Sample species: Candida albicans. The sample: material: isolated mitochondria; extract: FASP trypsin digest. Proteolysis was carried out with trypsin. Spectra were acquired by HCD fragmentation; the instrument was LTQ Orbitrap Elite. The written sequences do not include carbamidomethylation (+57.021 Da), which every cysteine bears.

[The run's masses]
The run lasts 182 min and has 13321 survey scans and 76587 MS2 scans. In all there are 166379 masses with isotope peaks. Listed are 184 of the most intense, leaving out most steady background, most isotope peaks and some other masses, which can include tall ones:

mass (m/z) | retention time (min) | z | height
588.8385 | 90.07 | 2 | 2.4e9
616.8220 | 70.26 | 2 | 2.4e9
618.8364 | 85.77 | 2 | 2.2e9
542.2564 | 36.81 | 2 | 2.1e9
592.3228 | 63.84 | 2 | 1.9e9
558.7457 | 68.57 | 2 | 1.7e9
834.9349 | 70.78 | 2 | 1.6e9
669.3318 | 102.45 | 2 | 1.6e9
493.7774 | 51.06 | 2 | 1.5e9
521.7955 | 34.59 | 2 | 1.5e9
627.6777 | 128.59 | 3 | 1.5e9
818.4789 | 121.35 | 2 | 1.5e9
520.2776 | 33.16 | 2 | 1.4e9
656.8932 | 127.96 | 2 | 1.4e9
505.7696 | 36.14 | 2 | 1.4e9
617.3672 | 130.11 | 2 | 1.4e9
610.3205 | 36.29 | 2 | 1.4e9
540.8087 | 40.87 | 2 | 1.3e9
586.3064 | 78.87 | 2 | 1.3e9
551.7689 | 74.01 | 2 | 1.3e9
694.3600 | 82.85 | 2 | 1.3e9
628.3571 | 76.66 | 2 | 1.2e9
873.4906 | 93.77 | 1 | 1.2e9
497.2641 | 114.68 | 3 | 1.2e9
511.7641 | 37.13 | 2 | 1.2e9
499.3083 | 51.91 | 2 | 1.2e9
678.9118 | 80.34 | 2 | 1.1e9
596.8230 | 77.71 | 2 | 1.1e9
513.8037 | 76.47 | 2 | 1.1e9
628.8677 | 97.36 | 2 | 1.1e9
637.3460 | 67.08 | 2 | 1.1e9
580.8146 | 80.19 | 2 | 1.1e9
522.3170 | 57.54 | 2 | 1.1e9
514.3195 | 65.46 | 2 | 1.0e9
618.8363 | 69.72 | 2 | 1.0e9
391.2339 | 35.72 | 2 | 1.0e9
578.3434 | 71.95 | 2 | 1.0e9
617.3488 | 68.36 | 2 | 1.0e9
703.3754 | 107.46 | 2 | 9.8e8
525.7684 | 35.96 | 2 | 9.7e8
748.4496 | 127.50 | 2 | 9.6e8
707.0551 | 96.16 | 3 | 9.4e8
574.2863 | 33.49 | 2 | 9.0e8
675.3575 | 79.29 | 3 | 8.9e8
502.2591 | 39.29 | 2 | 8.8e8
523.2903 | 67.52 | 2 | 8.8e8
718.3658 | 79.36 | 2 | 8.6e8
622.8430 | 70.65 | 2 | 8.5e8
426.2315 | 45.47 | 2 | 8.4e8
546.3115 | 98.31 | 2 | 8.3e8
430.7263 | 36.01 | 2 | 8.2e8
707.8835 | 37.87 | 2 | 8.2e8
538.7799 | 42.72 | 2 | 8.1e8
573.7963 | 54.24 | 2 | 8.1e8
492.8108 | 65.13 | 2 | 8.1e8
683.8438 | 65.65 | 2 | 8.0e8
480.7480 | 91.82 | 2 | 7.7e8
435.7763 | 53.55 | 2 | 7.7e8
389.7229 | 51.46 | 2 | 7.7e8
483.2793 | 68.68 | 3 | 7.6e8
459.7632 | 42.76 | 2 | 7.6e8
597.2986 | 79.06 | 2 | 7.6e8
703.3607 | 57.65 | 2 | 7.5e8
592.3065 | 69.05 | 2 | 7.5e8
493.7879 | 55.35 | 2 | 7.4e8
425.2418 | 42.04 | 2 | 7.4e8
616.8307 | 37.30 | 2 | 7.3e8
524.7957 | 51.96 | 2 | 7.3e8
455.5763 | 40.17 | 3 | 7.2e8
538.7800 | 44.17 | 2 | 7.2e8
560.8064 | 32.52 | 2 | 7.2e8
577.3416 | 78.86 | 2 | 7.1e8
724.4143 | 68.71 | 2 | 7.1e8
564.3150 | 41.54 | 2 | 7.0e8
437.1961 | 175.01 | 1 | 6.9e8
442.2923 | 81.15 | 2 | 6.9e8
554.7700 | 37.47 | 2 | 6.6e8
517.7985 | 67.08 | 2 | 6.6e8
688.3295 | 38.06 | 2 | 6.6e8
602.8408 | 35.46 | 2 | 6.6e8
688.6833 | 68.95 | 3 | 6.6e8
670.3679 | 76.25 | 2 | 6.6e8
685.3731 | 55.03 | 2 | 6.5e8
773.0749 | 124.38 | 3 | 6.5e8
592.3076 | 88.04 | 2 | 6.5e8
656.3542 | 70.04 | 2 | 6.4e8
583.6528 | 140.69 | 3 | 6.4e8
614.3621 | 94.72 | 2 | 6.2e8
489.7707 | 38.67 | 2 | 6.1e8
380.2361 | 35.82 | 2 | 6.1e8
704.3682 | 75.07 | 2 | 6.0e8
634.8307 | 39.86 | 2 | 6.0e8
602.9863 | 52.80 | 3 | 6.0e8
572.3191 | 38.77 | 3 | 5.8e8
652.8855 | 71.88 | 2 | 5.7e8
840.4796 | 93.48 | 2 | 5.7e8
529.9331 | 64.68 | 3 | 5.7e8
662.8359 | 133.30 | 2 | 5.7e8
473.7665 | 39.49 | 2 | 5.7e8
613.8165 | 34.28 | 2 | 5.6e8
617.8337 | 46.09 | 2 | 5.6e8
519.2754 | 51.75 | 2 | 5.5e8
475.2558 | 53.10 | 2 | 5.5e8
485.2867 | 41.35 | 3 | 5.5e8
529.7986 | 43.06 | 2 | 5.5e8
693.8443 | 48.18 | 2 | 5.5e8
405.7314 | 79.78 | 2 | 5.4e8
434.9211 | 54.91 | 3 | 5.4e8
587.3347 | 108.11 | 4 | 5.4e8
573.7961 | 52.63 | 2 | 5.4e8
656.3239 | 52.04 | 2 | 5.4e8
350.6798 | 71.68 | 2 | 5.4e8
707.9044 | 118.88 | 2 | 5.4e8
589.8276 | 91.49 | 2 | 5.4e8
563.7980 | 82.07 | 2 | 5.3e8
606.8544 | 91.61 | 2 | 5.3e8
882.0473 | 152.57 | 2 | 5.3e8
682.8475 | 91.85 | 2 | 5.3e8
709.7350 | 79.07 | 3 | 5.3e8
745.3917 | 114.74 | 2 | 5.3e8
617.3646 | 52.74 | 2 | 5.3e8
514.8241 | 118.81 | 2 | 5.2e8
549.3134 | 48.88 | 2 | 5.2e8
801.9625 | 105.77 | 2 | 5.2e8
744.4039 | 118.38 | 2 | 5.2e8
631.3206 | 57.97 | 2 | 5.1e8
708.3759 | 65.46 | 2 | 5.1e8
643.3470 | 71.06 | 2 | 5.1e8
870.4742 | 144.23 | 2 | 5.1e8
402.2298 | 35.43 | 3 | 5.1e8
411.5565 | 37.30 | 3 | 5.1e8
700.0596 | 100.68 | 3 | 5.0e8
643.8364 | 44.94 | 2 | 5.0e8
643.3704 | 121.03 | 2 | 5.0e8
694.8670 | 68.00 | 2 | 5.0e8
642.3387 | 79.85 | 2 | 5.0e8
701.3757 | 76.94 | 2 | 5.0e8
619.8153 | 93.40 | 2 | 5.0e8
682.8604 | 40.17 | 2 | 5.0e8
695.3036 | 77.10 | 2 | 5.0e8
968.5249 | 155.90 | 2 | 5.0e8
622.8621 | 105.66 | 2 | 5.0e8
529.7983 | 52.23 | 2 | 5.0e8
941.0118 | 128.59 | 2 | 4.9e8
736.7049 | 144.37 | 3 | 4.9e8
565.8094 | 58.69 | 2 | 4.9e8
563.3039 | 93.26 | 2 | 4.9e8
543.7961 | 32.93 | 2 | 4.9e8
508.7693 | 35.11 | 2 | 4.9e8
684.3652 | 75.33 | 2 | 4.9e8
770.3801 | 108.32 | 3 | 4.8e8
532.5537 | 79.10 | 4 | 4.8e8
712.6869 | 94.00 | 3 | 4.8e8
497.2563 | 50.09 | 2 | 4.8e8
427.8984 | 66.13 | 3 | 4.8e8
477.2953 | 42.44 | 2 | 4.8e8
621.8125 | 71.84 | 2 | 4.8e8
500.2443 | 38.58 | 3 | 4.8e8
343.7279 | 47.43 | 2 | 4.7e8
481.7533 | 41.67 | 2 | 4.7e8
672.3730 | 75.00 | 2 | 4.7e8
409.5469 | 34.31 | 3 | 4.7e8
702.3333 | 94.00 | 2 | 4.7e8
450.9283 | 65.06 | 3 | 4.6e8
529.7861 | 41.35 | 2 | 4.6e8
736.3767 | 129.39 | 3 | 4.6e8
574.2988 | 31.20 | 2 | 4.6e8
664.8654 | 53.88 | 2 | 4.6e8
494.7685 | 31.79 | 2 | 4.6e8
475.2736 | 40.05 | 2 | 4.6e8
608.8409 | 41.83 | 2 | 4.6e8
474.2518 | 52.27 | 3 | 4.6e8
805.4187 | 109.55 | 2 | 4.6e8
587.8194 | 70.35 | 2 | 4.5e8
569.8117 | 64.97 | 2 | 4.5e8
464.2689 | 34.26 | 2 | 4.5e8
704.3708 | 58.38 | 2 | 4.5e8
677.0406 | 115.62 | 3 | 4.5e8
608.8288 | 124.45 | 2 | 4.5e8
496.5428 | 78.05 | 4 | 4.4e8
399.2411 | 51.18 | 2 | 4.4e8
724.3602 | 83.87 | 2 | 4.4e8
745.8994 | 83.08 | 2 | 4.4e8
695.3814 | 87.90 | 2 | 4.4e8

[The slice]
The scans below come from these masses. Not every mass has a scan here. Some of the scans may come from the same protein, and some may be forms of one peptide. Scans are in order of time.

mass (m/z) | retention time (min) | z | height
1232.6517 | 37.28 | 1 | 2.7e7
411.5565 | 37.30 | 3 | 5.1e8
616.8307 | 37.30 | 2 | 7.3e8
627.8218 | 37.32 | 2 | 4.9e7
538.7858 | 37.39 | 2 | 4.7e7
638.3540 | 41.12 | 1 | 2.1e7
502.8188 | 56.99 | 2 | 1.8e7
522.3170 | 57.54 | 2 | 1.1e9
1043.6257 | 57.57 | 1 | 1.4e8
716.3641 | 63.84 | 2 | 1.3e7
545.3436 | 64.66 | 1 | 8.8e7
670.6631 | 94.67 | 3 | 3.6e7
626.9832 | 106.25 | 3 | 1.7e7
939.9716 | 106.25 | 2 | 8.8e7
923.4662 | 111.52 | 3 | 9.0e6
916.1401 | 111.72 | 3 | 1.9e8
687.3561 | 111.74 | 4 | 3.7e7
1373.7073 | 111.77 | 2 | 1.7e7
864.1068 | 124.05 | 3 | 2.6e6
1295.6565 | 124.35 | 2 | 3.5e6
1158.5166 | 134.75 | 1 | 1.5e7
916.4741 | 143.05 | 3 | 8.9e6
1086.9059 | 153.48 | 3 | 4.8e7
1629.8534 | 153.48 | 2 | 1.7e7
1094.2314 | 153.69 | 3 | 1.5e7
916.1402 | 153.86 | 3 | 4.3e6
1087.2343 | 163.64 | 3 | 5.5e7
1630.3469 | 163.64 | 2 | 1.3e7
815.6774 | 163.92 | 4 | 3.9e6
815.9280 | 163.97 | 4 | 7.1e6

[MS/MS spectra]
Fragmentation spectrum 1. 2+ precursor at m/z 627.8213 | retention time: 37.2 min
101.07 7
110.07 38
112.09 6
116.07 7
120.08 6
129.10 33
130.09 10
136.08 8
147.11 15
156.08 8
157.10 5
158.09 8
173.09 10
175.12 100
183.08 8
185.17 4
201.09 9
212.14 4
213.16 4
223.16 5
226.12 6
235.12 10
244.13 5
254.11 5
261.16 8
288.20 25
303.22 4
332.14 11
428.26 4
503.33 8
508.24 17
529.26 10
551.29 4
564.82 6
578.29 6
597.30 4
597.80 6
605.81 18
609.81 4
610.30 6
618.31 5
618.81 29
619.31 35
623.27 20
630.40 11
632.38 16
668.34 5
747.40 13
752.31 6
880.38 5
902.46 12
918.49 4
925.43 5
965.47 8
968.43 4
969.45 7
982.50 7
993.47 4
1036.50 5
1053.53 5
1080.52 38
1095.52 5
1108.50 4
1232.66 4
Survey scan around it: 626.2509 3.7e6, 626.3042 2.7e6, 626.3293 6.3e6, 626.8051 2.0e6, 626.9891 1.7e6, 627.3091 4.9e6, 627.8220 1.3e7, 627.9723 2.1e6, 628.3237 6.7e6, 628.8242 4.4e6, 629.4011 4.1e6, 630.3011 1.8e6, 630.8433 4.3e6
Fragment annotation: y1 = 175.12, y2 = 303.22, y4 = 503.33, y5 = 632.38, y6 = 747.40, y10++ = 578.29, b2 = 157.10, b5 = 508.24, b6 = 623.27, b7 = 752.31, b10 = 1080.52, y1-NH3 = 158.09, y8-NH3 = 968.43, a2 = 129.10, precursor-H2O++ = 618.81, precursor-NH3++ = 619.31, imm. R-NH3 = 112.09
Interpretation: VGLTDDEVTKR with a sodium ion in place of a proton (+21.982 Da) (unlocalised) - fairly high

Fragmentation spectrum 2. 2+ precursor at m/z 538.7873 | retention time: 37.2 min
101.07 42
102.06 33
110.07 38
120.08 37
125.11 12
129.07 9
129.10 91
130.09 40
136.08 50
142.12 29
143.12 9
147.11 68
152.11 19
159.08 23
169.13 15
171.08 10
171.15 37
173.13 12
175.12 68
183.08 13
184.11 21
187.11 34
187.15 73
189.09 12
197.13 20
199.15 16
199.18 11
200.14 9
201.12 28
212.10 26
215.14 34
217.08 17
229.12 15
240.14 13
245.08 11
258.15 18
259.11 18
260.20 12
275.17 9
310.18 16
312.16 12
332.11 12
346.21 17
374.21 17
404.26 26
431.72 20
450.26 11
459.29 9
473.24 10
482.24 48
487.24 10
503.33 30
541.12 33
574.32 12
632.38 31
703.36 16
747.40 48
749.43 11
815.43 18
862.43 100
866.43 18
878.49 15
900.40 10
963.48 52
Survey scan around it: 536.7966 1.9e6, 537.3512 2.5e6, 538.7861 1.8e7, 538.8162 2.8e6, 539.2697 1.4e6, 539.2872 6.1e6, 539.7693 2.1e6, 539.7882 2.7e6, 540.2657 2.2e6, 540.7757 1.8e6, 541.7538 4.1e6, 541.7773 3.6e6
Compared with scan 1, this peptide measures about 178.07 Da lighter. Recurring here: that scan's y1, y4, y5 and y6.
Fragment annotation: y1 = 175.12, y3 = 404.26, y4 = 503.33, y5 = 632.38, y6 = 747.40, y6++ = 374.21, y7 = 862.43, y7++ = 431.72, y8 = 963.48, y8++ = 482.24, b2 = 215.14, y8-H2O++ = 473.24, b2-H2O = 197.13, b3-H2O = 312.16, a2 = 187.15, int TDD = 332.11, imm. E = 102.06
Interpretation: LTDDEVTKR - high

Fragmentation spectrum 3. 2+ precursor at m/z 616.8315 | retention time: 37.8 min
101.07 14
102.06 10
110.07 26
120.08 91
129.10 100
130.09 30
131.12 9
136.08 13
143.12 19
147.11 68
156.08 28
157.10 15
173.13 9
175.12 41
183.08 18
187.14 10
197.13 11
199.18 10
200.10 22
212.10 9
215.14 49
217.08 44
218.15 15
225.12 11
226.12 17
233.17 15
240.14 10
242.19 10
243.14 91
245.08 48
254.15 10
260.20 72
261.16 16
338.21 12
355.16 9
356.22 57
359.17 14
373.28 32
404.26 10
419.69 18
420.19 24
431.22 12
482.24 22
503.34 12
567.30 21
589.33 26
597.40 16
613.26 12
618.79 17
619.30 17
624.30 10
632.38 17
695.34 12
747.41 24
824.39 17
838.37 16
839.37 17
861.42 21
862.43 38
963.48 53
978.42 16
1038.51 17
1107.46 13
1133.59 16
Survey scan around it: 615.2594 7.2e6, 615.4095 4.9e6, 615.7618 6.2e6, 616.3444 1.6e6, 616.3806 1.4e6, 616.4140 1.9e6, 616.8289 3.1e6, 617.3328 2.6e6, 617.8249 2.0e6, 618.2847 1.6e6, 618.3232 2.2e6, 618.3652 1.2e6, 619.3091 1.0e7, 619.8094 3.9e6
Compared with scan 1, the neutral mass is about 21.98 Da lighter. Recurring here: that scan's b2, y1, y4, y5 and y6. Shifted by that mass, divided by the ion's charge: scan 1's y10++ to 567.30.
Fragment annotation: y1 = 175.12, y3 = 404.26, y4 = 503.34, y5 = 632.38, y6 = 747.41, y7 = 862.43, y8 = 963.48, y8++ = 482.24, y10 = 1133.59, y10++ = 567.30, b2 = 157.10, a2 = 129.10, a3 = 242.19, imm. E = 102.06
Interpretation: VGLTDDEVTKR - high

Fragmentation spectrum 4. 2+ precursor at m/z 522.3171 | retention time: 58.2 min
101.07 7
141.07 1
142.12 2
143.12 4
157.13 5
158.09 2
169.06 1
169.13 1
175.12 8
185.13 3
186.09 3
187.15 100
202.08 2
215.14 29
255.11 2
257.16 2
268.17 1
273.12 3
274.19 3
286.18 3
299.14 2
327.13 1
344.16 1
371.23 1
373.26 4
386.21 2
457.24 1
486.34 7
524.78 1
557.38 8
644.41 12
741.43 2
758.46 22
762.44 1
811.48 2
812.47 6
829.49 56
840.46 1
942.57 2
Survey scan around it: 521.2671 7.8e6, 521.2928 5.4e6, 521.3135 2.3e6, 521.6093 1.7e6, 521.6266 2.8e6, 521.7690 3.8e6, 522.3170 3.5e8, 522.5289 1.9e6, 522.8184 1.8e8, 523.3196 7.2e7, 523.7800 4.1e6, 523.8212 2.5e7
Fragment annotation: y1 = 175.12, y2 = 274.19, y3 = 373.26, y4 = 486.34, y5 = 557.38, y6 = 644.41, y7 = 758.46, y8 = 829.49, b2 = 215.14, b3 = 286.18, y1-NH3 = 158.09, y2-NH3 = 257.16, y7-NH3 = 741.43, y8-H2O = 811.48, y8-NH3 = 812.47, b3-H2O = 268.17, a2 = 187.15, int LA-CO = 157.13, int LA = 185.13, int AN = 186.09, int NS = 202.08, int ANS-H2O = 255.11, int ANS = 273.12, int ANSA = 344.16, int SALV = 371.23, int LANS = 386.21
Interpretation: TLANSALVVR - high

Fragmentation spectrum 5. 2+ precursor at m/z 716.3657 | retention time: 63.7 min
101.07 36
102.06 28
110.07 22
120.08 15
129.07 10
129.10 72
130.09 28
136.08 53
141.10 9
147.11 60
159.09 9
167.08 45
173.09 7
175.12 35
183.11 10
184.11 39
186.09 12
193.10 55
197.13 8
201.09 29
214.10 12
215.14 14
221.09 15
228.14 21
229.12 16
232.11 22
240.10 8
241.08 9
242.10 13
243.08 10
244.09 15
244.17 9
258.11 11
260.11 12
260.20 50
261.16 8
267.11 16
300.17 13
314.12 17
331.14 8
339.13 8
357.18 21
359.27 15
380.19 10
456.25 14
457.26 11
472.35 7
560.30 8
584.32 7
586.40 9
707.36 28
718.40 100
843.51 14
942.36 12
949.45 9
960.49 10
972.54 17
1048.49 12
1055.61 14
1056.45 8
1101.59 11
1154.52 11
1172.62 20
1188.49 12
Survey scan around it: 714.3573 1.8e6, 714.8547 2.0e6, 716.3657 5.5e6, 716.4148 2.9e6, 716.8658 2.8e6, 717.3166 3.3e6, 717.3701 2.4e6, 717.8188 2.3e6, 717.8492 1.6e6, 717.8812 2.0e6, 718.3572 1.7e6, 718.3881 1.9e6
Fragment annotation: y1 = 147.11, y2 = 260.20, y3 = 359.27, y4 = 472.35, y5 = 586.40, y7 = 843.51, y8 = 972.54, y9 = 1101.59, y10 = 1172.62, b2 = 260.11, b3 = 331.14, y1-H2O = 129.10, y1-NH3 = 130.09, b2-H2O = 242.10, b2-NH3 = 243.08, b3-NH3 = 314.12, b8-H2O = 942.36, b10-H2O = 1154.52, a1 = 101.07, a2 = 232.11, precursor-H2O++ = 707.36, int ENL = 357.18, int ENLV = 456.25, imm. E = 102.06
Interpretation: QMAEEQENLVLK - high

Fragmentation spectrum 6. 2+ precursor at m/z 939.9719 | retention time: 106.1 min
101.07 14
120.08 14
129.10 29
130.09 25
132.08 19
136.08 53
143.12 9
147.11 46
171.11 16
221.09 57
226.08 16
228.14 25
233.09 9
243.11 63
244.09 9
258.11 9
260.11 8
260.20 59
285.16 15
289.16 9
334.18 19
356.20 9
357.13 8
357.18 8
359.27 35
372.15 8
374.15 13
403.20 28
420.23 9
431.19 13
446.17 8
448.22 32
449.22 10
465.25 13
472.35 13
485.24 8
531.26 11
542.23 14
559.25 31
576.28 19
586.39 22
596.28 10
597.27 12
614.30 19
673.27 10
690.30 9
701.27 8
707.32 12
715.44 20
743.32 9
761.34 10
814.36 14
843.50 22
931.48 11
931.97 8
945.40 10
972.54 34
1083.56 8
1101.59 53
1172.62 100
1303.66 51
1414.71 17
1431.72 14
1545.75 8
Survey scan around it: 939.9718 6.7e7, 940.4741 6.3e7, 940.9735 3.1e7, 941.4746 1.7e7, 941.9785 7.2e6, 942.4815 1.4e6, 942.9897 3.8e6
Compared with scan 5, the neutral mass is about 447.21 Da heavier. Recurring here: that scan's y2, y3, y4, y5, y7, y8, y9 and y10. Moved by the same mass: scan 5's b2 to 707.32 (b6 here).
Fragment annotation: y1 = 147.11, y2 = 260.20, y3 = 359.27, y4 = 472.35, y5 = 586.39, y6 = 715.44, y7 = 843.50, y8 = 972.54, y9 = 1101.59, y10 = 1172.62, y11 = 1303.66, y12 = 1431.72, b2 = 221.09, b3 = 334.18, b4 = 448.22, b5 = 576.28, b6 = 707.32, y1-H2O = 129.10, y1-NH3 = 130.09, y9-H2O = 1083.56, y12-NH3 = 1414.71, b4-NH3 = 431.19, b5-NH3 = 559.25, b6-NH3 = 690.30, b7-NH3 = 761.34, a4 = 420.23, int GL-CO = 143.12, int GL = 171.11, int EN-H2O = 226.08, int LN = 228.14, int NQ = 243.11, int EN = 244.09, int EQ = 258.11, int QM = 260.11, int GLN = 285.16, int LNQ = 356.20, int ENL = 357.18, int QEN = 372.15, int NQM = 374.15, int QENL = 485.24, imm. Q = 101.07, imm. Y = 136.08
Interpretation: YGLNQMAEEQENLVLK - high

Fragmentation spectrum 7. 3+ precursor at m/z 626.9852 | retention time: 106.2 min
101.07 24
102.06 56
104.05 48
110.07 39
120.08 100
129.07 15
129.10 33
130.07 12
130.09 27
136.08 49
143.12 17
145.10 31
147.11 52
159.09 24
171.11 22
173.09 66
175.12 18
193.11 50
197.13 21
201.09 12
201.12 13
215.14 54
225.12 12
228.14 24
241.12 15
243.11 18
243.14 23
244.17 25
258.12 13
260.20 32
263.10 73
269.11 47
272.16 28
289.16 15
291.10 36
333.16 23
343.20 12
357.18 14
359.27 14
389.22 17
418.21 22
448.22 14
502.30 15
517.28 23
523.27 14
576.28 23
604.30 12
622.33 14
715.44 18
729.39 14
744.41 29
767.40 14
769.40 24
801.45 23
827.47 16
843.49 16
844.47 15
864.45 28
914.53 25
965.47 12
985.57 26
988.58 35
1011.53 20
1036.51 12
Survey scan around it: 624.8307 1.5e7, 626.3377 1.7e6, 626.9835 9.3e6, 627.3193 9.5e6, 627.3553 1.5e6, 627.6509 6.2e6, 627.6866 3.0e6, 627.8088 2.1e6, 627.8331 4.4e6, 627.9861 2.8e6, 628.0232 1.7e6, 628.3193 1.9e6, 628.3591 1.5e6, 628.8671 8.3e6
The same neutral mass as scan 6, at another charge and at about the same time. Shared peaks include scan 6's b4, b5, y1, y2, y3, y6 and y7.
Fragment annotation: y1 = 147.11, y2 = 260.20, y3 = 359.27, y6 = 715.44, y7 = 843.49, b4 = 448.22, b5 = 576.28, y1-H2O = 129.10, y1-NH3 = 130.09, imm. Q = 101.07, imm. E = 102.06, imm. M = 104.05, imm. Y = 136.08
Interpretation: YGLNQMAEEQENLVLK - fairly high

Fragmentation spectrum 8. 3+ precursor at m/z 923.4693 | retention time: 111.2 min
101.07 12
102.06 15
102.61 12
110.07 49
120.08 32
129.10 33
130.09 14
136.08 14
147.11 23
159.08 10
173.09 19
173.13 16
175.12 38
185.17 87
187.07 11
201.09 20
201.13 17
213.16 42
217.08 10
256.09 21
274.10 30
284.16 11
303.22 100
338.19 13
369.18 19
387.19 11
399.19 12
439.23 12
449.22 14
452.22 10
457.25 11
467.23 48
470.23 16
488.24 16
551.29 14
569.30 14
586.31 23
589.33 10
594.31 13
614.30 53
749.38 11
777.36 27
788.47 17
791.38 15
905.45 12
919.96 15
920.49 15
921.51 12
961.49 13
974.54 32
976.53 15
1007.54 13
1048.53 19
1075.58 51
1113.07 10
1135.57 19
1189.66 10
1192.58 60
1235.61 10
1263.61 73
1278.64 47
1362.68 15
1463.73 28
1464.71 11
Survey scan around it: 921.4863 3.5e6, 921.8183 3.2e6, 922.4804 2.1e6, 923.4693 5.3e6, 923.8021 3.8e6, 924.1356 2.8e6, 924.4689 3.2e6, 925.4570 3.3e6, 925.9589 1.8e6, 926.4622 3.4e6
Fragment annotation: y1 = 175.12, y2 = 303.22, y7 = 788.47, y9 = 974.54, y10 = 1075.58, y17++ = 919.96, y18++ = 976.53, y20++ = 1113.07, y23++ = 1278.64, b2 = 213.16, a2 = 185.17, int GES-H2O = 256.09, int GES = 274.10, int GESL = 387.19, imm. Q = 101.07, imm. E = 102.06
Interpretation: IVSEDCLLQVDQSAITGESLAVDKR + a sodium ion in place of a proton (+21.982 Da) (site open) - low

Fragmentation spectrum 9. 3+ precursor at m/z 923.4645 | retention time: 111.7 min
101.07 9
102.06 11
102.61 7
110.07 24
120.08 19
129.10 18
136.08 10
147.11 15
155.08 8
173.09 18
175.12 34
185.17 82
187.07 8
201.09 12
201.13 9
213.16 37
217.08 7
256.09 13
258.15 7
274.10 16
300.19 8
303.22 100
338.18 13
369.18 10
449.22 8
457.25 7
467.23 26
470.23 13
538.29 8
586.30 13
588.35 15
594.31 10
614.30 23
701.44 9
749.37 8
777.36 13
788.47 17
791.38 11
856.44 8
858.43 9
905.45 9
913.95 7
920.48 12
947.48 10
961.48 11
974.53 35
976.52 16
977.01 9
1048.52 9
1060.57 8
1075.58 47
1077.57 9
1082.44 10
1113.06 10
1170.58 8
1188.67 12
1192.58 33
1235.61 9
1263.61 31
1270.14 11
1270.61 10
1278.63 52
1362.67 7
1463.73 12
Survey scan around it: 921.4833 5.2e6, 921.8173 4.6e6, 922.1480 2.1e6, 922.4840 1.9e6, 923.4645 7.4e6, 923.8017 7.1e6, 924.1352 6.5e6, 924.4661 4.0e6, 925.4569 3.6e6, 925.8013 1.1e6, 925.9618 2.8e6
Fragment annotation: y1 = 175.12, y2 = 303.22, y5 = 588.35, y6 = 701.44, y7 = 788.47, y9 = 974.53, y10 = 1075.58, y10++ = 538.29, y11 = 1188.67, y18++ = 976.52, y20++ = 1113.06, y21++ = 1170.58, y23++ = 1278.63, b2 = 213.16, b3 = 300.19, a2 = 185.17, int GE = 187.07, int SL = 201.13, int SE = 217.08, int GES-H2O = 256.09, int GES = 274.10, imm. Q = 101.07, imm. E = 102.06
Interpretation: IVSEDCLLQVDQSAITGESLAVDKR plus a sodium ion in place of a proton (+21.982 Da), site not determined - fairly high

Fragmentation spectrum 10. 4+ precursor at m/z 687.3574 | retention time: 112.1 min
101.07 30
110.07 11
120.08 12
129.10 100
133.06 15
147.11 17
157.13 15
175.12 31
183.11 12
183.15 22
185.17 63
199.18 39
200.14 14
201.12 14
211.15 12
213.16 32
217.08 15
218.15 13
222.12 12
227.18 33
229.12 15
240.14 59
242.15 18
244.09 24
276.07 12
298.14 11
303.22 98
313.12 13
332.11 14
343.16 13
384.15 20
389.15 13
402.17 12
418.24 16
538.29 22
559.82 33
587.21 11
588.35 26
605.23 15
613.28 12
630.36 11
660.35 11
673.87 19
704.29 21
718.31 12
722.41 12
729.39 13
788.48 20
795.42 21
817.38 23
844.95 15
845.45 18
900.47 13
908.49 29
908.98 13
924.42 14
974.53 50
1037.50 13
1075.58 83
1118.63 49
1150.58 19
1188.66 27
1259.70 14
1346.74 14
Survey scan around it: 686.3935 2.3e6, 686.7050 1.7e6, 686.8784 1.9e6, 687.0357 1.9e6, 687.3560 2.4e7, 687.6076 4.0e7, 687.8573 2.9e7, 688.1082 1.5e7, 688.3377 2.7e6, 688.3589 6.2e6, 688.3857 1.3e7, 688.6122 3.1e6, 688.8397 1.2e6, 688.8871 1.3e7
Relative to scan 9, the neutral mass is about 21.97 Da lighter. Recurring here: that scan's b2, y1, y2, y5, y9, y10, y10++ and y11.
Fragment annotation: y1 = 175.12, y2 = 303.22, y3 = 418.24, y5 = 588.35, y9 = 974.53, y10 = 1075.58, y10++ = 538.29, y11 = 1188.66, y12 = 1259.70, y13 = 1346.74, y13++ = 673.87, y15++ = 795.42, y16++ = 844.95, y17++ = 908.98, b2 = 213.16, b6 = 704.29, b7 = 817.38, y14-NH3++ = 729.39, y21-H2O++ = 1150.58, a2 = 185.17, int SL-H2O = 183.11, int LL-CO = 199.18, int SL = 201.12, int SE = 217.08, int LL = 227.18, int LQ = 242.15, int DQ = 244.09, int DC = 276.07, int SED = 332.11, int QVD = 343.16, int DCL = 389.15, int DQSA = 402.17, imm. Q = 101.07, y16++ iso1 = 845.45
Interpretation: IVSEDCLLQVDQSAITGESLAVDKR - high

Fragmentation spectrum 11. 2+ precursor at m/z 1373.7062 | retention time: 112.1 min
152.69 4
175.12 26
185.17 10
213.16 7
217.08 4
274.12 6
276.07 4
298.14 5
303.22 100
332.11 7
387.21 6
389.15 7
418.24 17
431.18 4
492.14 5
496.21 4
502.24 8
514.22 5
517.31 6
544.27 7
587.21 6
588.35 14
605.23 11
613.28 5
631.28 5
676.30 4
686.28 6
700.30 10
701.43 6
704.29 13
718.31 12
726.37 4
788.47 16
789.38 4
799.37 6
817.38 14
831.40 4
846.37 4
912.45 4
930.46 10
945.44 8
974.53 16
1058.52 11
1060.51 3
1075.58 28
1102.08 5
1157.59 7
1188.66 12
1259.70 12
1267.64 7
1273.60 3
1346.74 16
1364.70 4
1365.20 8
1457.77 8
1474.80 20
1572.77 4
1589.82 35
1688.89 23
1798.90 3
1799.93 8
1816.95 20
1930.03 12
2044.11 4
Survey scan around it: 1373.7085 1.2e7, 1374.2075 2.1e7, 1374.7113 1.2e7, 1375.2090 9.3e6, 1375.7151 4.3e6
Same neutral mass as scan 10, at another charge and at about the same time. Shared peaks include that scan's y2, y3, y5, y9, y10, y11, y12 and y13.
Fragment annotation: y1 = 175.12, y2 = 303.22, y3 = 418.24, y4 = 517.31, y5 = 588.35, y6 = 701.43, y7 = 788.47, y9 = 974.53, y10 = 1075.58, y11 = 1188.66, y12 = 1259.70, y13 = 1346.74, y14 = 1474.80, y15 = 1589.82, y16 = 1688.89, y17 = 1816.95, y18 = 1930.03, y20++ = 1102.08, y23++ = 1267.64, b2 = 213.16, b5 = 544.27, b6 = 704.29, b7 = 817.38, b8 = 930.46, b9 = 1058.52, b10 = 1157.59, y14-NH3 = 1457.77, y17-NH3 = 1799.93, b6-H2O = 686.28, b7-H2O = 799.37, b8-H2O = 912.45, a2 = 185.17, a6 = 676.30, a7 = 789.38, precursor-H2O++ = 1364.70, precursor-NH3++ = 1365.20, int SE = 217.08, int CL = 274.12, int DC = 276.07, int SED = 332.11, int CLL = 387.21, int DCL = 389.15, int VSED = 431.18, int SEDC = 492.14, int DCLL = 502.24
Interpretation: IVSEDCLLQVDQSAITGESLAVDKR - high

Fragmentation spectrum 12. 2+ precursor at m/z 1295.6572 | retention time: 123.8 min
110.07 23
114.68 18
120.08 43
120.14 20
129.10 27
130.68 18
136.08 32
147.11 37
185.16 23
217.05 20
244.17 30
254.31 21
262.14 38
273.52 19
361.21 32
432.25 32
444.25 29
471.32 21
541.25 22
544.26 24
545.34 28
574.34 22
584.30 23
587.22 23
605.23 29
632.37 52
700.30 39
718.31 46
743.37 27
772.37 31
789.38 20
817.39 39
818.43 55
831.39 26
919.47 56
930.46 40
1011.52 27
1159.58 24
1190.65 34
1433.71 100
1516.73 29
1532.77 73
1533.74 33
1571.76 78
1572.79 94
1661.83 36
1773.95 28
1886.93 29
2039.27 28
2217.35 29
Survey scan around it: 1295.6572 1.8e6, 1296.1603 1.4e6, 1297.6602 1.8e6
Compared with scan 11, the neutral mass is about 156.10 Da lighter. Shared peaks include that scan's b5, b7 and b8. Moved by the same mass: scan 11's y2 to 147.11 (y1 here), y3 to 262.14 (y2 here), y4 to 361.21 (y3 here), y5 to 432.25 (y4 here), y6 to 545.34 (y5 here).
Fragment annotation: y1 = 147.11, y2 = 262.14, y3 = 361.21, y4 = 432.25, y5 = 545.34, y6 = 632.37, y8 = 818.43, y9 = 919.47, y12 = 1190.65, y14 = 1433.71, y15 = 1532.77, y17 = 1773.95, b5 = 544.26, b7 = 817.39, b8 = 930.46, y1-H2O = 129.10, a2 = 185.16, a7 = 789.38
Interpretation: IVSEDCLLQVDQSAITGESLAVDK - high

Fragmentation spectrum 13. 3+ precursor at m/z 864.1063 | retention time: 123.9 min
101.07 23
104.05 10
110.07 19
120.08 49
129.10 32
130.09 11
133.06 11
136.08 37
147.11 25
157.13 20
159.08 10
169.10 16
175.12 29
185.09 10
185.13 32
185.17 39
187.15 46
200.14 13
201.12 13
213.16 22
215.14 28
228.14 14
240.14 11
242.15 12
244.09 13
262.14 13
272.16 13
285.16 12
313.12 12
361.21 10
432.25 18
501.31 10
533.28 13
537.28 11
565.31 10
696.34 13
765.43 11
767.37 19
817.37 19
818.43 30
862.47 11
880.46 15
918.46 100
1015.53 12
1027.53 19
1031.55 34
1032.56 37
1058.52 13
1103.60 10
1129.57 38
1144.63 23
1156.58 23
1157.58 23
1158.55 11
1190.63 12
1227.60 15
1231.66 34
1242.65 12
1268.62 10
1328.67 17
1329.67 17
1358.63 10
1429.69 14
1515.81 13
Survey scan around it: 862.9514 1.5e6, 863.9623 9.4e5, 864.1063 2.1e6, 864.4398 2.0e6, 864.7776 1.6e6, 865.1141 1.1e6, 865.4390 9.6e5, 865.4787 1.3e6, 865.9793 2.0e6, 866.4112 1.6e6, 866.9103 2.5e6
Same neutral mass as scan 12, in a different charge state and at about the same time. Shared peaks include scan 12's b7, y1, y2, y3, y4, y8 and y12.
Fragment annotation: y1 = 147.11, y2 = 262.14, y3 = 361.21, y4 = 432.25, y8 = 818.43, y10 = 1032.56, y11 = 1103.60, y12 = 1190.63, b2 = 213.16, b7 = 817.37, b9 = 1058.52, b10 = 1157.58, y1-H2O = 129.10, y1-NH3 = 130.09, y10-NH3 = 1015.53, a2 = 185.17, int SAI = 272.16, imm. Q = 101.07
Interpretation: IVSEDCLLQVDQSAITGESLAVDK - high

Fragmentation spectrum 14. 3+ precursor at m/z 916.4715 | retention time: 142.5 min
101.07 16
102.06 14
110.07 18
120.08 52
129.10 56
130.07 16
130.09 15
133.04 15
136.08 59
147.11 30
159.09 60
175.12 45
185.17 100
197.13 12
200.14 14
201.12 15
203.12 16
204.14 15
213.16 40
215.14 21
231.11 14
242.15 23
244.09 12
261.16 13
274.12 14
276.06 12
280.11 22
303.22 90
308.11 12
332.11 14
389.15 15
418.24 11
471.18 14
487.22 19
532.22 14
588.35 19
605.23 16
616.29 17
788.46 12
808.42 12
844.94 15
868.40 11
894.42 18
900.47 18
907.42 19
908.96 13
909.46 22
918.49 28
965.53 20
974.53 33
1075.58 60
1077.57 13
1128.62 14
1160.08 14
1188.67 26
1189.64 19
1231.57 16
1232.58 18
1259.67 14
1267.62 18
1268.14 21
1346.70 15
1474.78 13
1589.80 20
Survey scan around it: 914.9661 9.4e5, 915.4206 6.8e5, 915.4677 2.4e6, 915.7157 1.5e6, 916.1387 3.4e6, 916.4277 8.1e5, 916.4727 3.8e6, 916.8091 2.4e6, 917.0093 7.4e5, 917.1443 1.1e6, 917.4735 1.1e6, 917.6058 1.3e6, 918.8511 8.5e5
Fragment annotation: y1 = 175.12, y2 = 303.22, y3 = 418.24, y5 = 588.35, y7 = 788.46, y9 = 974.53, y10 = 1075.58, y11 = 1188.67, y12 = 1259.67, y13 = 1346.70, y14 = 1474.78, y15 = 1589.80, y16++ = 844.94, y17++ = 908.96, y18++ = 965.53, y23++ = 1267.62, b2 = 213.16, y8-NH3 = 900.47, a2 = 185.17, int SED = 332.11, int DCL = 389.15, imm. Q = 101.07, imm. E = 102.06, imm. C(cam) = 133.04, y17++ iso1 = 909.46
Interpretation: IVSEDCLLQVDQSAITGESLAVDKR picked at isotope +1 - medium; IVSEDCLLQ[+0.9840]VDQSAITGESLAVDKR - very low

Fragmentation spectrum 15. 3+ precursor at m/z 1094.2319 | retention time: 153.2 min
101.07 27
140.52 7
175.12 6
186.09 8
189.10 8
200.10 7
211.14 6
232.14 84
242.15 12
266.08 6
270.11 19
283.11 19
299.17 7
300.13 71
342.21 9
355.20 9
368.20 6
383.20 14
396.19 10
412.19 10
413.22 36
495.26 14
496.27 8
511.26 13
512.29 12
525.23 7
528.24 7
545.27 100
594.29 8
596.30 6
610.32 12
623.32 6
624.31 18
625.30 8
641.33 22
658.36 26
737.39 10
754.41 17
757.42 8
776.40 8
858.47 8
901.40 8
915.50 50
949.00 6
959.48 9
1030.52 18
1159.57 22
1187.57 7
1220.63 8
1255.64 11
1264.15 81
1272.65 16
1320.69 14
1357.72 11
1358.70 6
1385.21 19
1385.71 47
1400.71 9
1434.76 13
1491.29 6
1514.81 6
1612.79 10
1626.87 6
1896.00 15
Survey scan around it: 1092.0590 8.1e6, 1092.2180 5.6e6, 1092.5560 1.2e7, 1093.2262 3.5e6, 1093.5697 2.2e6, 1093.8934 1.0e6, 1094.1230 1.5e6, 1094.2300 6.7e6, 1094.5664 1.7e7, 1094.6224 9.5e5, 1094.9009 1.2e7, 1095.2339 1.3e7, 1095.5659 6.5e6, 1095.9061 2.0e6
Fragment annotation: y1 = 175.12, y2 = 232.14, y5 = 545.27, y6 = 658.36, y7 = 757.42, y8 = 858.47, y9 = 915.50, y10 = 1030.52, y11 = 1159.57, y12 = 1272.65, y13 = 1400.71, y15 = 1626.87, y18 = 1896.00, y24++ = 1264.15, y25++ = 1320.69, y26++ = 1385.21, y27++ = 1434.76, y28++ = 1491.29, b3 = 300.13, b4 = 413.22, b5 = 512.29, b6 = 641.33, b7 = 754.41, b11 = 1187.57, b13 = 1385.71, y5-NH3 = 528.24, b3-NH3 = 283.11, b4-NH3 = 396.19, b5-NH3 = 495.26, b6-H2O = 623.32, b6-NH3 = 624.31, b7-NH3 = 737.39, a13 = 1357.72, int GQ = 186.09, int IP = 211.14, int QL = 242.15, int NE[+21.9819] = 266.08, int PGD = 270.11, int GQL = 299.17, int LVE = 342.21, int PGDI = 383.20, imm. Q = 101.07
Interpretation: NGQLVEIPANEVVPGDILQLEDGTVIPTDGR with a sodium ion in place of a proton (+21.982 Da) (unlocalised) - fairly high

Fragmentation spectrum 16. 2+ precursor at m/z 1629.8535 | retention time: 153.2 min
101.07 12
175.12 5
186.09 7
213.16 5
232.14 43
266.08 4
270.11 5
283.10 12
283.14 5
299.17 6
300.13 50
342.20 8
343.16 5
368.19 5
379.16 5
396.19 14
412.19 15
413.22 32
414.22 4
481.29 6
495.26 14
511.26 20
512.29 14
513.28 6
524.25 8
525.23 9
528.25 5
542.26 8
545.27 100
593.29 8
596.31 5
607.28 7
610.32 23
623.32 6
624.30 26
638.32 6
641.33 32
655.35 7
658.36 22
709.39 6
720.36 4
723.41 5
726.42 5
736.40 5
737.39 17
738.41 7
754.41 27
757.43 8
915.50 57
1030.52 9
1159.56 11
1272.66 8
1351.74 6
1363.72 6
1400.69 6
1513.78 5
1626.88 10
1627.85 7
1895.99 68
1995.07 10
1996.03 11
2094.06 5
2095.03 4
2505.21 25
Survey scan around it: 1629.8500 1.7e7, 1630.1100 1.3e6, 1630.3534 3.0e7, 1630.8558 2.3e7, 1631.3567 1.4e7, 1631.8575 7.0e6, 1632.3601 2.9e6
Relative to scan 15, this peptide measures about 21.98 Da lighter. Recurring here: that scan's y6, y7, y9, y10, y11, y12, y15 and y18. Moved by the same mass: that scan's b13 to 1363.72.
Fragment annotation: y1 = 175.12, y2 = 232.14, y5 = 545.27, y6 = 658.36, y7 = 757.43, y9 = 915.50, y10 = 1030.52, y11 = 1159.56, y12 = 1272.66, y14 = 1513.78, y15 = 1626.88, y18 = 1895.99, y19 = 1995.07, b3 = 300.13, b4 = 413.22, b5 = 512.29, b6 = 641.33, b7 = 754.41, b13 = 1363.72, y5-NH3 = 528.25, b3-NH3 = 283.10, b4-NH3 = 396.19, b5-NH3 = 495.26, b6-H2O = 623.32, b6-NH3 = 624.30, b7-H2O = 736.40, b7-NH3 = 737.39, a7 = 726.42, int GQ = 186.09, int LV = 213.16, int PGD = 270.11, int PAN = 283.14, int GQL = 299.17, int LVE = 342.20, int NEV = 343.16, int PANE = 412.19, int PANEV = 511.26, int PANEVV = 610.32, imm. Q = 101.07
Interpretation: NGQLVEIPANEVVPGDILQLEDGTVIPTDGR - high

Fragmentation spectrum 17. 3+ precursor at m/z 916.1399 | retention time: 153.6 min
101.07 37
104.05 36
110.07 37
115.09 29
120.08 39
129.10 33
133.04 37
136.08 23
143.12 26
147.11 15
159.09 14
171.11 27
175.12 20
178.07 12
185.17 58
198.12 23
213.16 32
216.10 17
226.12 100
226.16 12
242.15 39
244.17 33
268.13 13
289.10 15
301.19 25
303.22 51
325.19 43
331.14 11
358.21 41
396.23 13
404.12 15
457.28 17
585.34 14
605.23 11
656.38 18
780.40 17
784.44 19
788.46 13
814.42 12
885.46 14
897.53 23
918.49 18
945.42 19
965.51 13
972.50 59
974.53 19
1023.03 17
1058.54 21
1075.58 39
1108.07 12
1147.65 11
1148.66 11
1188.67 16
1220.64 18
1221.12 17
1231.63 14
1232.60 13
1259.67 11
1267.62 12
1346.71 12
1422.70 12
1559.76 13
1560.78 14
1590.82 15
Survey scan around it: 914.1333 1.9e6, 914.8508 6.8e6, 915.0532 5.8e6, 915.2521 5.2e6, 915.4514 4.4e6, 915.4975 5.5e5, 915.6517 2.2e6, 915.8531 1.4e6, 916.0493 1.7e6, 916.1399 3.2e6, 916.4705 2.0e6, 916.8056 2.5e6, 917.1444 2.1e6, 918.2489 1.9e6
Same neutral mass as scan 11, at another charge, but 41 min later. Shared peaks include that scan's y2, y7, y9, y10, y11, y12, y13 and y23++.
Fragment annotation: y1 = 175.12, y2 = 303.22, y7 = 788.46, y9 = 974.53, y10 = 1075.58, y11 = 1188.67, y12 = 1259.67, y13 = 1346.71, y18++ = 965.51, y23++ = 1267.62, b2 = 213.16, y10-NH3 = 1058.54, a2 = 185.17, imm. Q = 101.07, imm. C(cam) = 133.04
Interpretation: IVSEDCLLQVDQSAITGESLAVDKR - fairly high

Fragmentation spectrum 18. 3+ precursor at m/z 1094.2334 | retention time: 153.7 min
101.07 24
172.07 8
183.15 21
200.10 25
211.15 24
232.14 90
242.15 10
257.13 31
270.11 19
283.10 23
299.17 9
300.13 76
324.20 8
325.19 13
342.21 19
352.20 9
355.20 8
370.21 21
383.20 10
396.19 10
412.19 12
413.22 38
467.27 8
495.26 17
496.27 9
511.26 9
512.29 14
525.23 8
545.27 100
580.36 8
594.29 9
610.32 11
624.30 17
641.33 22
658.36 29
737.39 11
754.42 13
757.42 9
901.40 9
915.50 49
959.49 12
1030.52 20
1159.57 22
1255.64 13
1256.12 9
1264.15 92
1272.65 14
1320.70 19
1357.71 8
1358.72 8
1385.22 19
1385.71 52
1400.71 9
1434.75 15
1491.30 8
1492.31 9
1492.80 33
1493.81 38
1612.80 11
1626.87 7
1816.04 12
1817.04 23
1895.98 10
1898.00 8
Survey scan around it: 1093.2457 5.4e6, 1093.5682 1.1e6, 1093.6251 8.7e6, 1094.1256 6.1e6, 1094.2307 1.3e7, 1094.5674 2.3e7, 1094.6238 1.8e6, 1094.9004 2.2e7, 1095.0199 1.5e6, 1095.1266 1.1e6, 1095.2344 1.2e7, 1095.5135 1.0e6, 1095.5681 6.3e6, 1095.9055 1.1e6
Same precursor as scan 15. Recurring here: that scan's y13, y15, y18, y24++, y25++, y26++, y27++ and y28++.
Fragment annotation: y2 = 232.14, y5 = 545.27, y6 = 658.36, y7 = 757.42, y9 = 915.50, y10 = 1030.52, y11 = 1159.57, y12 = 1272.65, y13 = 1400.71, y15 = 1626.87, y18 = 1895.98, y24++ = 1264.15, y25++ = 1320.70, y26++ = 1385.22, y27++ = 1434.75, y28++ = 1491.30, b2 = 172.07, b3 = 300.13, b4 = 413.22, b5 = 512.29, b6 = 641.33, b7 = 754.42, b13 = 1385.71, y7-H2O++ = 370.21, y12-NH3 = 1255.64, b3-NH3 = 283.10, b4-NH3 = 396.19, b5-NH3 = 495.26, b6-NH3 = 624.30, b7-NH3 = 737.39, int IP-CO = 183.15, int IP = 211.15, int QL = 242.15, int PGD = 270.11, int GQL = 299.17, int PGDI = 383.20, imm. Q = 101.07
Interpretation: NGQLVEIPANEVVPGDILQLEDGTVIPTDGR with a sodium ion in place of a proton (+21.982 Da); the site is not settled - fairly high

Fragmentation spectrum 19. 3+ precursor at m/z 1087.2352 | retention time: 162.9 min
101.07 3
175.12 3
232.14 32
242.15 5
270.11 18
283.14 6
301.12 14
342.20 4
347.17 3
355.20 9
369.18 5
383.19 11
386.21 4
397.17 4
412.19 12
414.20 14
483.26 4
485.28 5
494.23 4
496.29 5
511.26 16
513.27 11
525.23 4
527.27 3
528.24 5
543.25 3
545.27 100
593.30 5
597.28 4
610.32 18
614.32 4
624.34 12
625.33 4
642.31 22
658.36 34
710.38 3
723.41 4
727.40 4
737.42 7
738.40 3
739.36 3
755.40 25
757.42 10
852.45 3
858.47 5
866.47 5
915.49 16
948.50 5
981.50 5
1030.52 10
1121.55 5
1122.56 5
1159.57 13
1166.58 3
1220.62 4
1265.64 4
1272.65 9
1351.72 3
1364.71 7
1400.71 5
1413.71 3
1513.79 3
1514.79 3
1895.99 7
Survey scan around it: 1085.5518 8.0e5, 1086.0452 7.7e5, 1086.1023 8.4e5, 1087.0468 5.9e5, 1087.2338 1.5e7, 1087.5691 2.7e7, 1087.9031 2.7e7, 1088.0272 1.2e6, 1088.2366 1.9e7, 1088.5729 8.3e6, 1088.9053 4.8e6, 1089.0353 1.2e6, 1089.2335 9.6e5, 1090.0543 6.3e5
Compared with scan 16, this peptide measures about 0.99 Da heavier. The peaks in common include that scan's y6, y7, y9, y10, y11, y12, y14 and y18. Moved by the same mass: scan 16's b3 to 301.12, b4 to 414.20, b5 to 513.27, b6 to 642.31, b7 to 755.40.
Fragment annotation: y1 = 175.12, y2 = 232.14, y3 = 347.17, y5 = 545.27, y6 = 658.36, y7 = 757.42, y8 = 858.47, y9 = 915.49, y10 = 1030.52, y11 = 1159.57, y12 = 1272.65, y13 = 1400.71, y14 = 1513.79, y18 = 1895.99, y18++ = 948.50, b3 = 301.12, b4 = 414.20, b5 = 513.27, b6 = 642.31, b7 = 755.40, b8 = 852.45, b11 = 1166.58, b12 = 1265.64, b13 = 1364.71, y5-NH3 = 528.24, b4-NH3 = 397.17, a4 = 386.21, a6 = 614.32, a7 = 727.40, int QL = 242.15, int PGD = 270.11, int PAN = 283.14, int LVE = 342.20, int VPGD = 369.18, int PGDI = 383.19, int PANE = 412.19, int PANEV = 511.26, int PANEVV = 610.32, int PGDILQ = 624.34, imm. Q = 101.07, y14 iso1 = 1514.79
Interpretation: N[+0.9840]GQLVEIPANEVVPGDILQLEDGTVIPTDGR - fairly high

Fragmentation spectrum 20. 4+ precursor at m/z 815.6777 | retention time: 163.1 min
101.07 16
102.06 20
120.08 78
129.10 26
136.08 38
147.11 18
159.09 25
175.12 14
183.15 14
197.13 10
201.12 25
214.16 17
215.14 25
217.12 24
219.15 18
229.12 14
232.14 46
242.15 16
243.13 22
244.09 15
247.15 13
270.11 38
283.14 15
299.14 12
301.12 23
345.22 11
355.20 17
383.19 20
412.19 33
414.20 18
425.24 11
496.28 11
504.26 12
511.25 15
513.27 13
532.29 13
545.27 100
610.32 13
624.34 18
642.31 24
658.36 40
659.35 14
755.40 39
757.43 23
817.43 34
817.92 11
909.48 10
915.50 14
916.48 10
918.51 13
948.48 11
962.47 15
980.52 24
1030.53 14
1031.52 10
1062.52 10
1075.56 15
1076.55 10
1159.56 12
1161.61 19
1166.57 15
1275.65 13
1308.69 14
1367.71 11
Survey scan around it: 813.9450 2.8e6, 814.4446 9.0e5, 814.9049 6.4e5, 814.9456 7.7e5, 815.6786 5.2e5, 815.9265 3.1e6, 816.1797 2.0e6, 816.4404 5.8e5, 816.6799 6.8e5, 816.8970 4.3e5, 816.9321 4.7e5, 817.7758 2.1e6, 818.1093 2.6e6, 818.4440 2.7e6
The same neutral mass as scan 19, at another charge and at about the same time. The peaks in common include that scan's y2, y5, y6, y7, y9, y10, y11 and y18++.
Fragment annotation: y1 = 175.12, y2 = 232.14, y5 = 545.27, y6 = 658.36, y7 = 757.43, y9 = 915.50, y10 = 1030.53, y11 = 1159.56, y18++ = 948.48, b3 = 301.12, b4 = 414.20, b5 = 513.27, b6 = 642.31, b7 = 755.40, b11 = 1166.57, int PGD = 270.11, int PAN = 283.14, int PGDI = 383.19, int PANE = 412.19, int EVVP = 425.24, int PGDIL = 496.28, int PANEV = 511.25, int PANEVV = 610.32, int PGDILQ = 624.34, imm. Q = 101.07, imm. E = 102.06
Interpretation: N[+0.9840]GQLVEIPANEVVPGDILQLEDGTVIPTDGR - fairly high

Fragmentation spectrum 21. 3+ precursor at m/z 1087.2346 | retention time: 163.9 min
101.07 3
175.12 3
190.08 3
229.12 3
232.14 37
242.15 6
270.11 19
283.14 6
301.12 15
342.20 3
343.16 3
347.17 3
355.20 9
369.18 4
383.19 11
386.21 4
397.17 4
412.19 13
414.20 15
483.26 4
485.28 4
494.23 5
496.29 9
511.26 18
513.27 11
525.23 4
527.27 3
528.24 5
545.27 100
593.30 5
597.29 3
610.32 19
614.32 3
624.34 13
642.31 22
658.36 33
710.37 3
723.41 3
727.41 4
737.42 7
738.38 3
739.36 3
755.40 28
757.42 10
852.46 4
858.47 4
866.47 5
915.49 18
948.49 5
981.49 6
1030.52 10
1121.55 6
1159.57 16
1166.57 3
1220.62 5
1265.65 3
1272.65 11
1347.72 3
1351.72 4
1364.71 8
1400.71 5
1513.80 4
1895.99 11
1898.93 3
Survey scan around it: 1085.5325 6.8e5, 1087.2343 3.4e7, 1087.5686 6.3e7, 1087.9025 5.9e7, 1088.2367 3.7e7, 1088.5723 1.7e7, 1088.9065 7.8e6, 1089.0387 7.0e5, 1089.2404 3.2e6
Same neutral mass as scan 20, at another charge. Recurring here: that scan's y2, y5, y6, y7, y9, y10, y11 and y18++.
Fragment annotation: y1 = 175.12, y2 = 232.14, y3 = 347.17, y5 = 545.27, y6 = 658.36, y7 = 757.42, y8 = 858.47, y9 = 915.49, y10 = 1030.52, y11 = 1159.57, y12 = 1272.65, y13 = 1400.71, y14 = 1513.80, y18 = 1895.99, y18++ = 948.49, b3 = 301.12, b4 = 414.20, b5 = 513.27, b6 = 642.31, b7 = 755.40, b8 = 852.46, b11 = 1166.57, b12 = 1265.65, b13 = 1364.71, y5-H2O = 527.27, y5-NH3 = 528.24, b4-NH3 = 397.17, b7-NH3 = 738.38, a4 = 386.21, a6 = 614.32, a7 = 727.41, int VE = 229.12, int QL = 242.15, int PGD = 270.11, int PAN = 283.14, int LVE = 342.20, int NEV = 343.16, int VPGD = 369.18, int PGDI = 383.19, int PANE = 412.19, int PANEV = 511.26, int PANEVV = 610.32, int PGDILQ = 624.34, imm. Q = 101.07
Interpretation: N[+0.9840]GQLVEIPANEVVPGDILQLEDGTVIPTDGR - fairly high; NGQ[+0.9840]LVEIPANEVVPGDILQLEDGTVIPTDGR - very low

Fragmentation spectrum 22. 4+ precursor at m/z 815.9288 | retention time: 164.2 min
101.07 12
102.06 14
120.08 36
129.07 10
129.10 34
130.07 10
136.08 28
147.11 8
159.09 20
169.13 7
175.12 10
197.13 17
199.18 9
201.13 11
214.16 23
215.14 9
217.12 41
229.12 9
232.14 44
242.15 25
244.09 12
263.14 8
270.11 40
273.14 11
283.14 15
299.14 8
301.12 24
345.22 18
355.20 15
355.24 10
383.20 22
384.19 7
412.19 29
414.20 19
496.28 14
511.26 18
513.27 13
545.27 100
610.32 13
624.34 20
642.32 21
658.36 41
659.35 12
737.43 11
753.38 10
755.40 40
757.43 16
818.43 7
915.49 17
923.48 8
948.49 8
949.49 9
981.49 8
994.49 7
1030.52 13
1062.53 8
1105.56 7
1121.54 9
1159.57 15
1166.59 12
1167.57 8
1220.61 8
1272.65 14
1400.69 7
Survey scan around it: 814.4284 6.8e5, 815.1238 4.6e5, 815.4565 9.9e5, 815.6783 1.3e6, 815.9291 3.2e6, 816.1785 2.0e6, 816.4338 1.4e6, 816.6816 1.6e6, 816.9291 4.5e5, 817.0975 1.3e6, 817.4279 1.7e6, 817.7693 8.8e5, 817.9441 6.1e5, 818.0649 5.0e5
Fragment annotation: y1 = 175.12, y2 = 232.14, y5 = 545.27, y5++ = 273.14, y6 = 658.36, y7 = 757.43, y9 = 915.49, y10 = 1030.52, y11 = 1159.57, y12 = 1272.65, y13 = 1400.69, y18++ = 948.49, b3 = 301.12, b4 = 414.20, b5 = 513.27, b6 = 642.32, b7 = 755.40, b9 = 923.48, b11 = 1166.59, int PGD = 270.11, int PAN = 283.14, int ILQ = 355.24, int PGDI = 383.20, int PANE = 412.19, int PANEV = 511.26, int PANEVV = 610.32, int PGDILQ = 624.34, imm. Q = 101.07, imm. E = 102.06
Interpretation: N[+0.9840]GQLVEIPANEVVPGDILQLEDGTVIPTDGR picked at isotope +1 - fairly high

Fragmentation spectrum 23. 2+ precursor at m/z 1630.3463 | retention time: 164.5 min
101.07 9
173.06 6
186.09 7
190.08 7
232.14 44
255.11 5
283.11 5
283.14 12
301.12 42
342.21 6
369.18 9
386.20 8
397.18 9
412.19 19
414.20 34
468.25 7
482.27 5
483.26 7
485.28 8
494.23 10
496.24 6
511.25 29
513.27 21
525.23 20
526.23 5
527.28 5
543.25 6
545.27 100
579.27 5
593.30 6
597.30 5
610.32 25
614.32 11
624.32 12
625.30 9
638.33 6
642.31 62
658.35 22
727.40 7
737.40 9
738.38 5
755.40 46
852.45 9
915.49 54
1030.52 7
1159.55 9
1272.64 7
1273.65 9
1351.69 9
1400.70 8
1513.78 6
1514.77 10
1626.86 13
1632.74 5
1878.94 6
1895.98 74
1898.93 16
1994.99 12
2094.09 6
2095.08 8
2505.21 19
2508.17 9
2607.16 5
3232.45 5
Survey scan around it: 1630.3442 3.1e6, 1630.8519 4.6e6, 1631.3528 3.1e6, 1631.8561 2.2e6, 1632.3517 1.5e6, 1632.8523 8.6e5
Same neutral mass as scan 20, at another charge. The peaks in common include scan 20's b6, b7, y2, y5, y6, y9, y10 and y11.
Fragment annotation: y2 = 232.14, y5 = 545.27, y6 = 658.35, y9 = 915.49, y10 = 1030.52, y11 = 1159.55, y12 = 1272.64, y13 = 1400.70, y14 = 1513.78, y15 = 1626.86, y18 = 1895.98, b2 = 173.06, b3 = 301.12, b4 = 414.20, b5 = 513.27, b6 = 642.31, b7 = 755.40, b8 = 852.45, y18-NH3 = 1878.94, b3-H2O = 283.11, b4-NH3 = 397.18, b5-NH3 = 496.24, b7-H2O = 737.40, b7-NH3 = 738.38, a4 = 386.20, a5 = 485.28, a6 = 614.32, a7 = 727.40, int GQ = 186.09, int PAN = 283.14, int LVE = 342.21, int VPGD = 369.18, int PANEV = 511.25, int PANEVV = 610.32, imm. Q = 101.07, y12 iso1 = 1273.65, y14 iso1 = 1514.77
Interpretation: N[+0.9840]GQLVEIPANEVVPGDILQLEDGTVIPTDGR - low; NGQ[+0.9840]LVEIPANEVVPGDILQLEDGTVIPTDGR - very low

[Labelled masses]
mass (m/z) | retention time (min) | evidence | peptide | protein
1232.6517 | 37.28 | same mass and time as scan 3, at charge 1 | VGLTDDEVTKR | PMA1
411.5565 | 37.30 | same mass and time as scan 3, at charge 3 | VGLTDDEVTKR | PMA1
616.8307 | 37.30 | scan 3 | VGLTDDEVTKR | PMA1
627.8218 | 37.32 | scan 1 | VGLTDDEVTKR plus a sodium ion in place of a proton (+21.982 Da), site not determined | PMA1
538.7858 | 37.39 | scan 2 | LTDDEVTKR | PMA1
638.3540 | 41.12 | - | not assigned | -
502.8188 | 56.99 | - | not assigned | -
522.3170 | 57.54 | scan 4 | TLANSALVVR | PMA1
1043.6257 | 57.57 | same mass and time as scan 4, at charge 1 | TLANSALVVR | PMA1
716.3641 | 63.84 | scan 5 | QMAEEQENLVLK | PMA1
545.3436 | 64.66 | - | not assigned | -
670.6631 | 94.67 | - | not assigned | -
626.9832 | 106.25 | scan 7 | YGLNQMAEEQENLVLK | PMA1
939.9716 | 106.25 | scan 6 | YGLNQMAEEQENLVLK | PMA1
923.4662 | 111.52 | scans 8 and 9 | IVSEDCLLQVDQSAITGESLAVDKR plus a sodium ion in place of a proton (+21.982 Da), site not determined | PMA1
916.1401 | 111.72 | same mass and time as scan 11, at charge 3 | IVSEDCLLQVDQSAITGESLAVDKR | PMA1
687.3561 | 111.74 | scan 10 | IVSEDCLLQVDQSAITGESLAVDKR | PMA1
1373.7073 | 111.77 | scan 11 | IVSEDCLLQVDQSAITGESLAVDKR | PMA1
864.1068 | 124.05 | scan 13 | IVSEDCLLQVDQSAITGESLAVDK | PMA1
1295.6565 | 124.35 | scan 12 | IVSEDCLLQVDQSAITGESLAVDK | PMA1
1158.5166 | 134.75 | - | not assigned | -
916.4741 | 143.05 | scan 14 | IVSEDCLLQVDQSAITGESLAVDKR picked at isotope +1 (uncertain) | PMA1
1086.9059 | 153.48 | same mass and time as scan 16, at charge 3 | NGQLVEIPANEVVPGDILQLEDGTVIPTDGR | PMA1
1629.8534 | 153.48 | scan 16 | NGQLVEIPANEVVPGDILQLEDGTVIPTDGR | PMA1
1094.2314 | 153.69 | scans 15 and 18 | NGQLVEIPANEVVPGDILQLEDGTVIPTDGR with a sodium ion in place of a proton (+21.982 Da) (unlocalised) | PMA1
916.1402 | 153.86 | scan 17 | IVSEDCLLQVDQSAITGESLAVDKR | PMA1
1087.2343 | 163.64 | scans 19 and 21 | N[+0.9840]GQLVEIPANEVVPGDILQLEDGTVIPTDGR | PMA1
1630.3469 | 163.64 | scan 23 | N[+0.9840]GQLVEIPANEVVPGDILQLEDGTVIPTDGR (uncertain) | PMA1, if the peptide is right
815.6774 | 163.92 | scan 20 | N[+0.9840]GQLVEIPANEVVPGDILQLEDGTVIPTDGR | PMA1
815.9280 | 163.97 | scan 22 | N[+0.9840]GQLVEIPANEVVPGDILQLEDGTVIPTDGR picked at isotope +1 | PMA1

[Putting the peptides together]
- Scans 1, 2, 3, 4, 5, 6, 7, 9, 10, 11, 12, 13, 14, 15, 16, 17, 18, 19, 20, 21 and 22: 8 peptides of Plasma membrane ATPase 1 (PMA1, P28877). These scans cover residues 63-73, 77-92 and 152-217 of its 895 residues. Scans 8 and 23 may belong here too.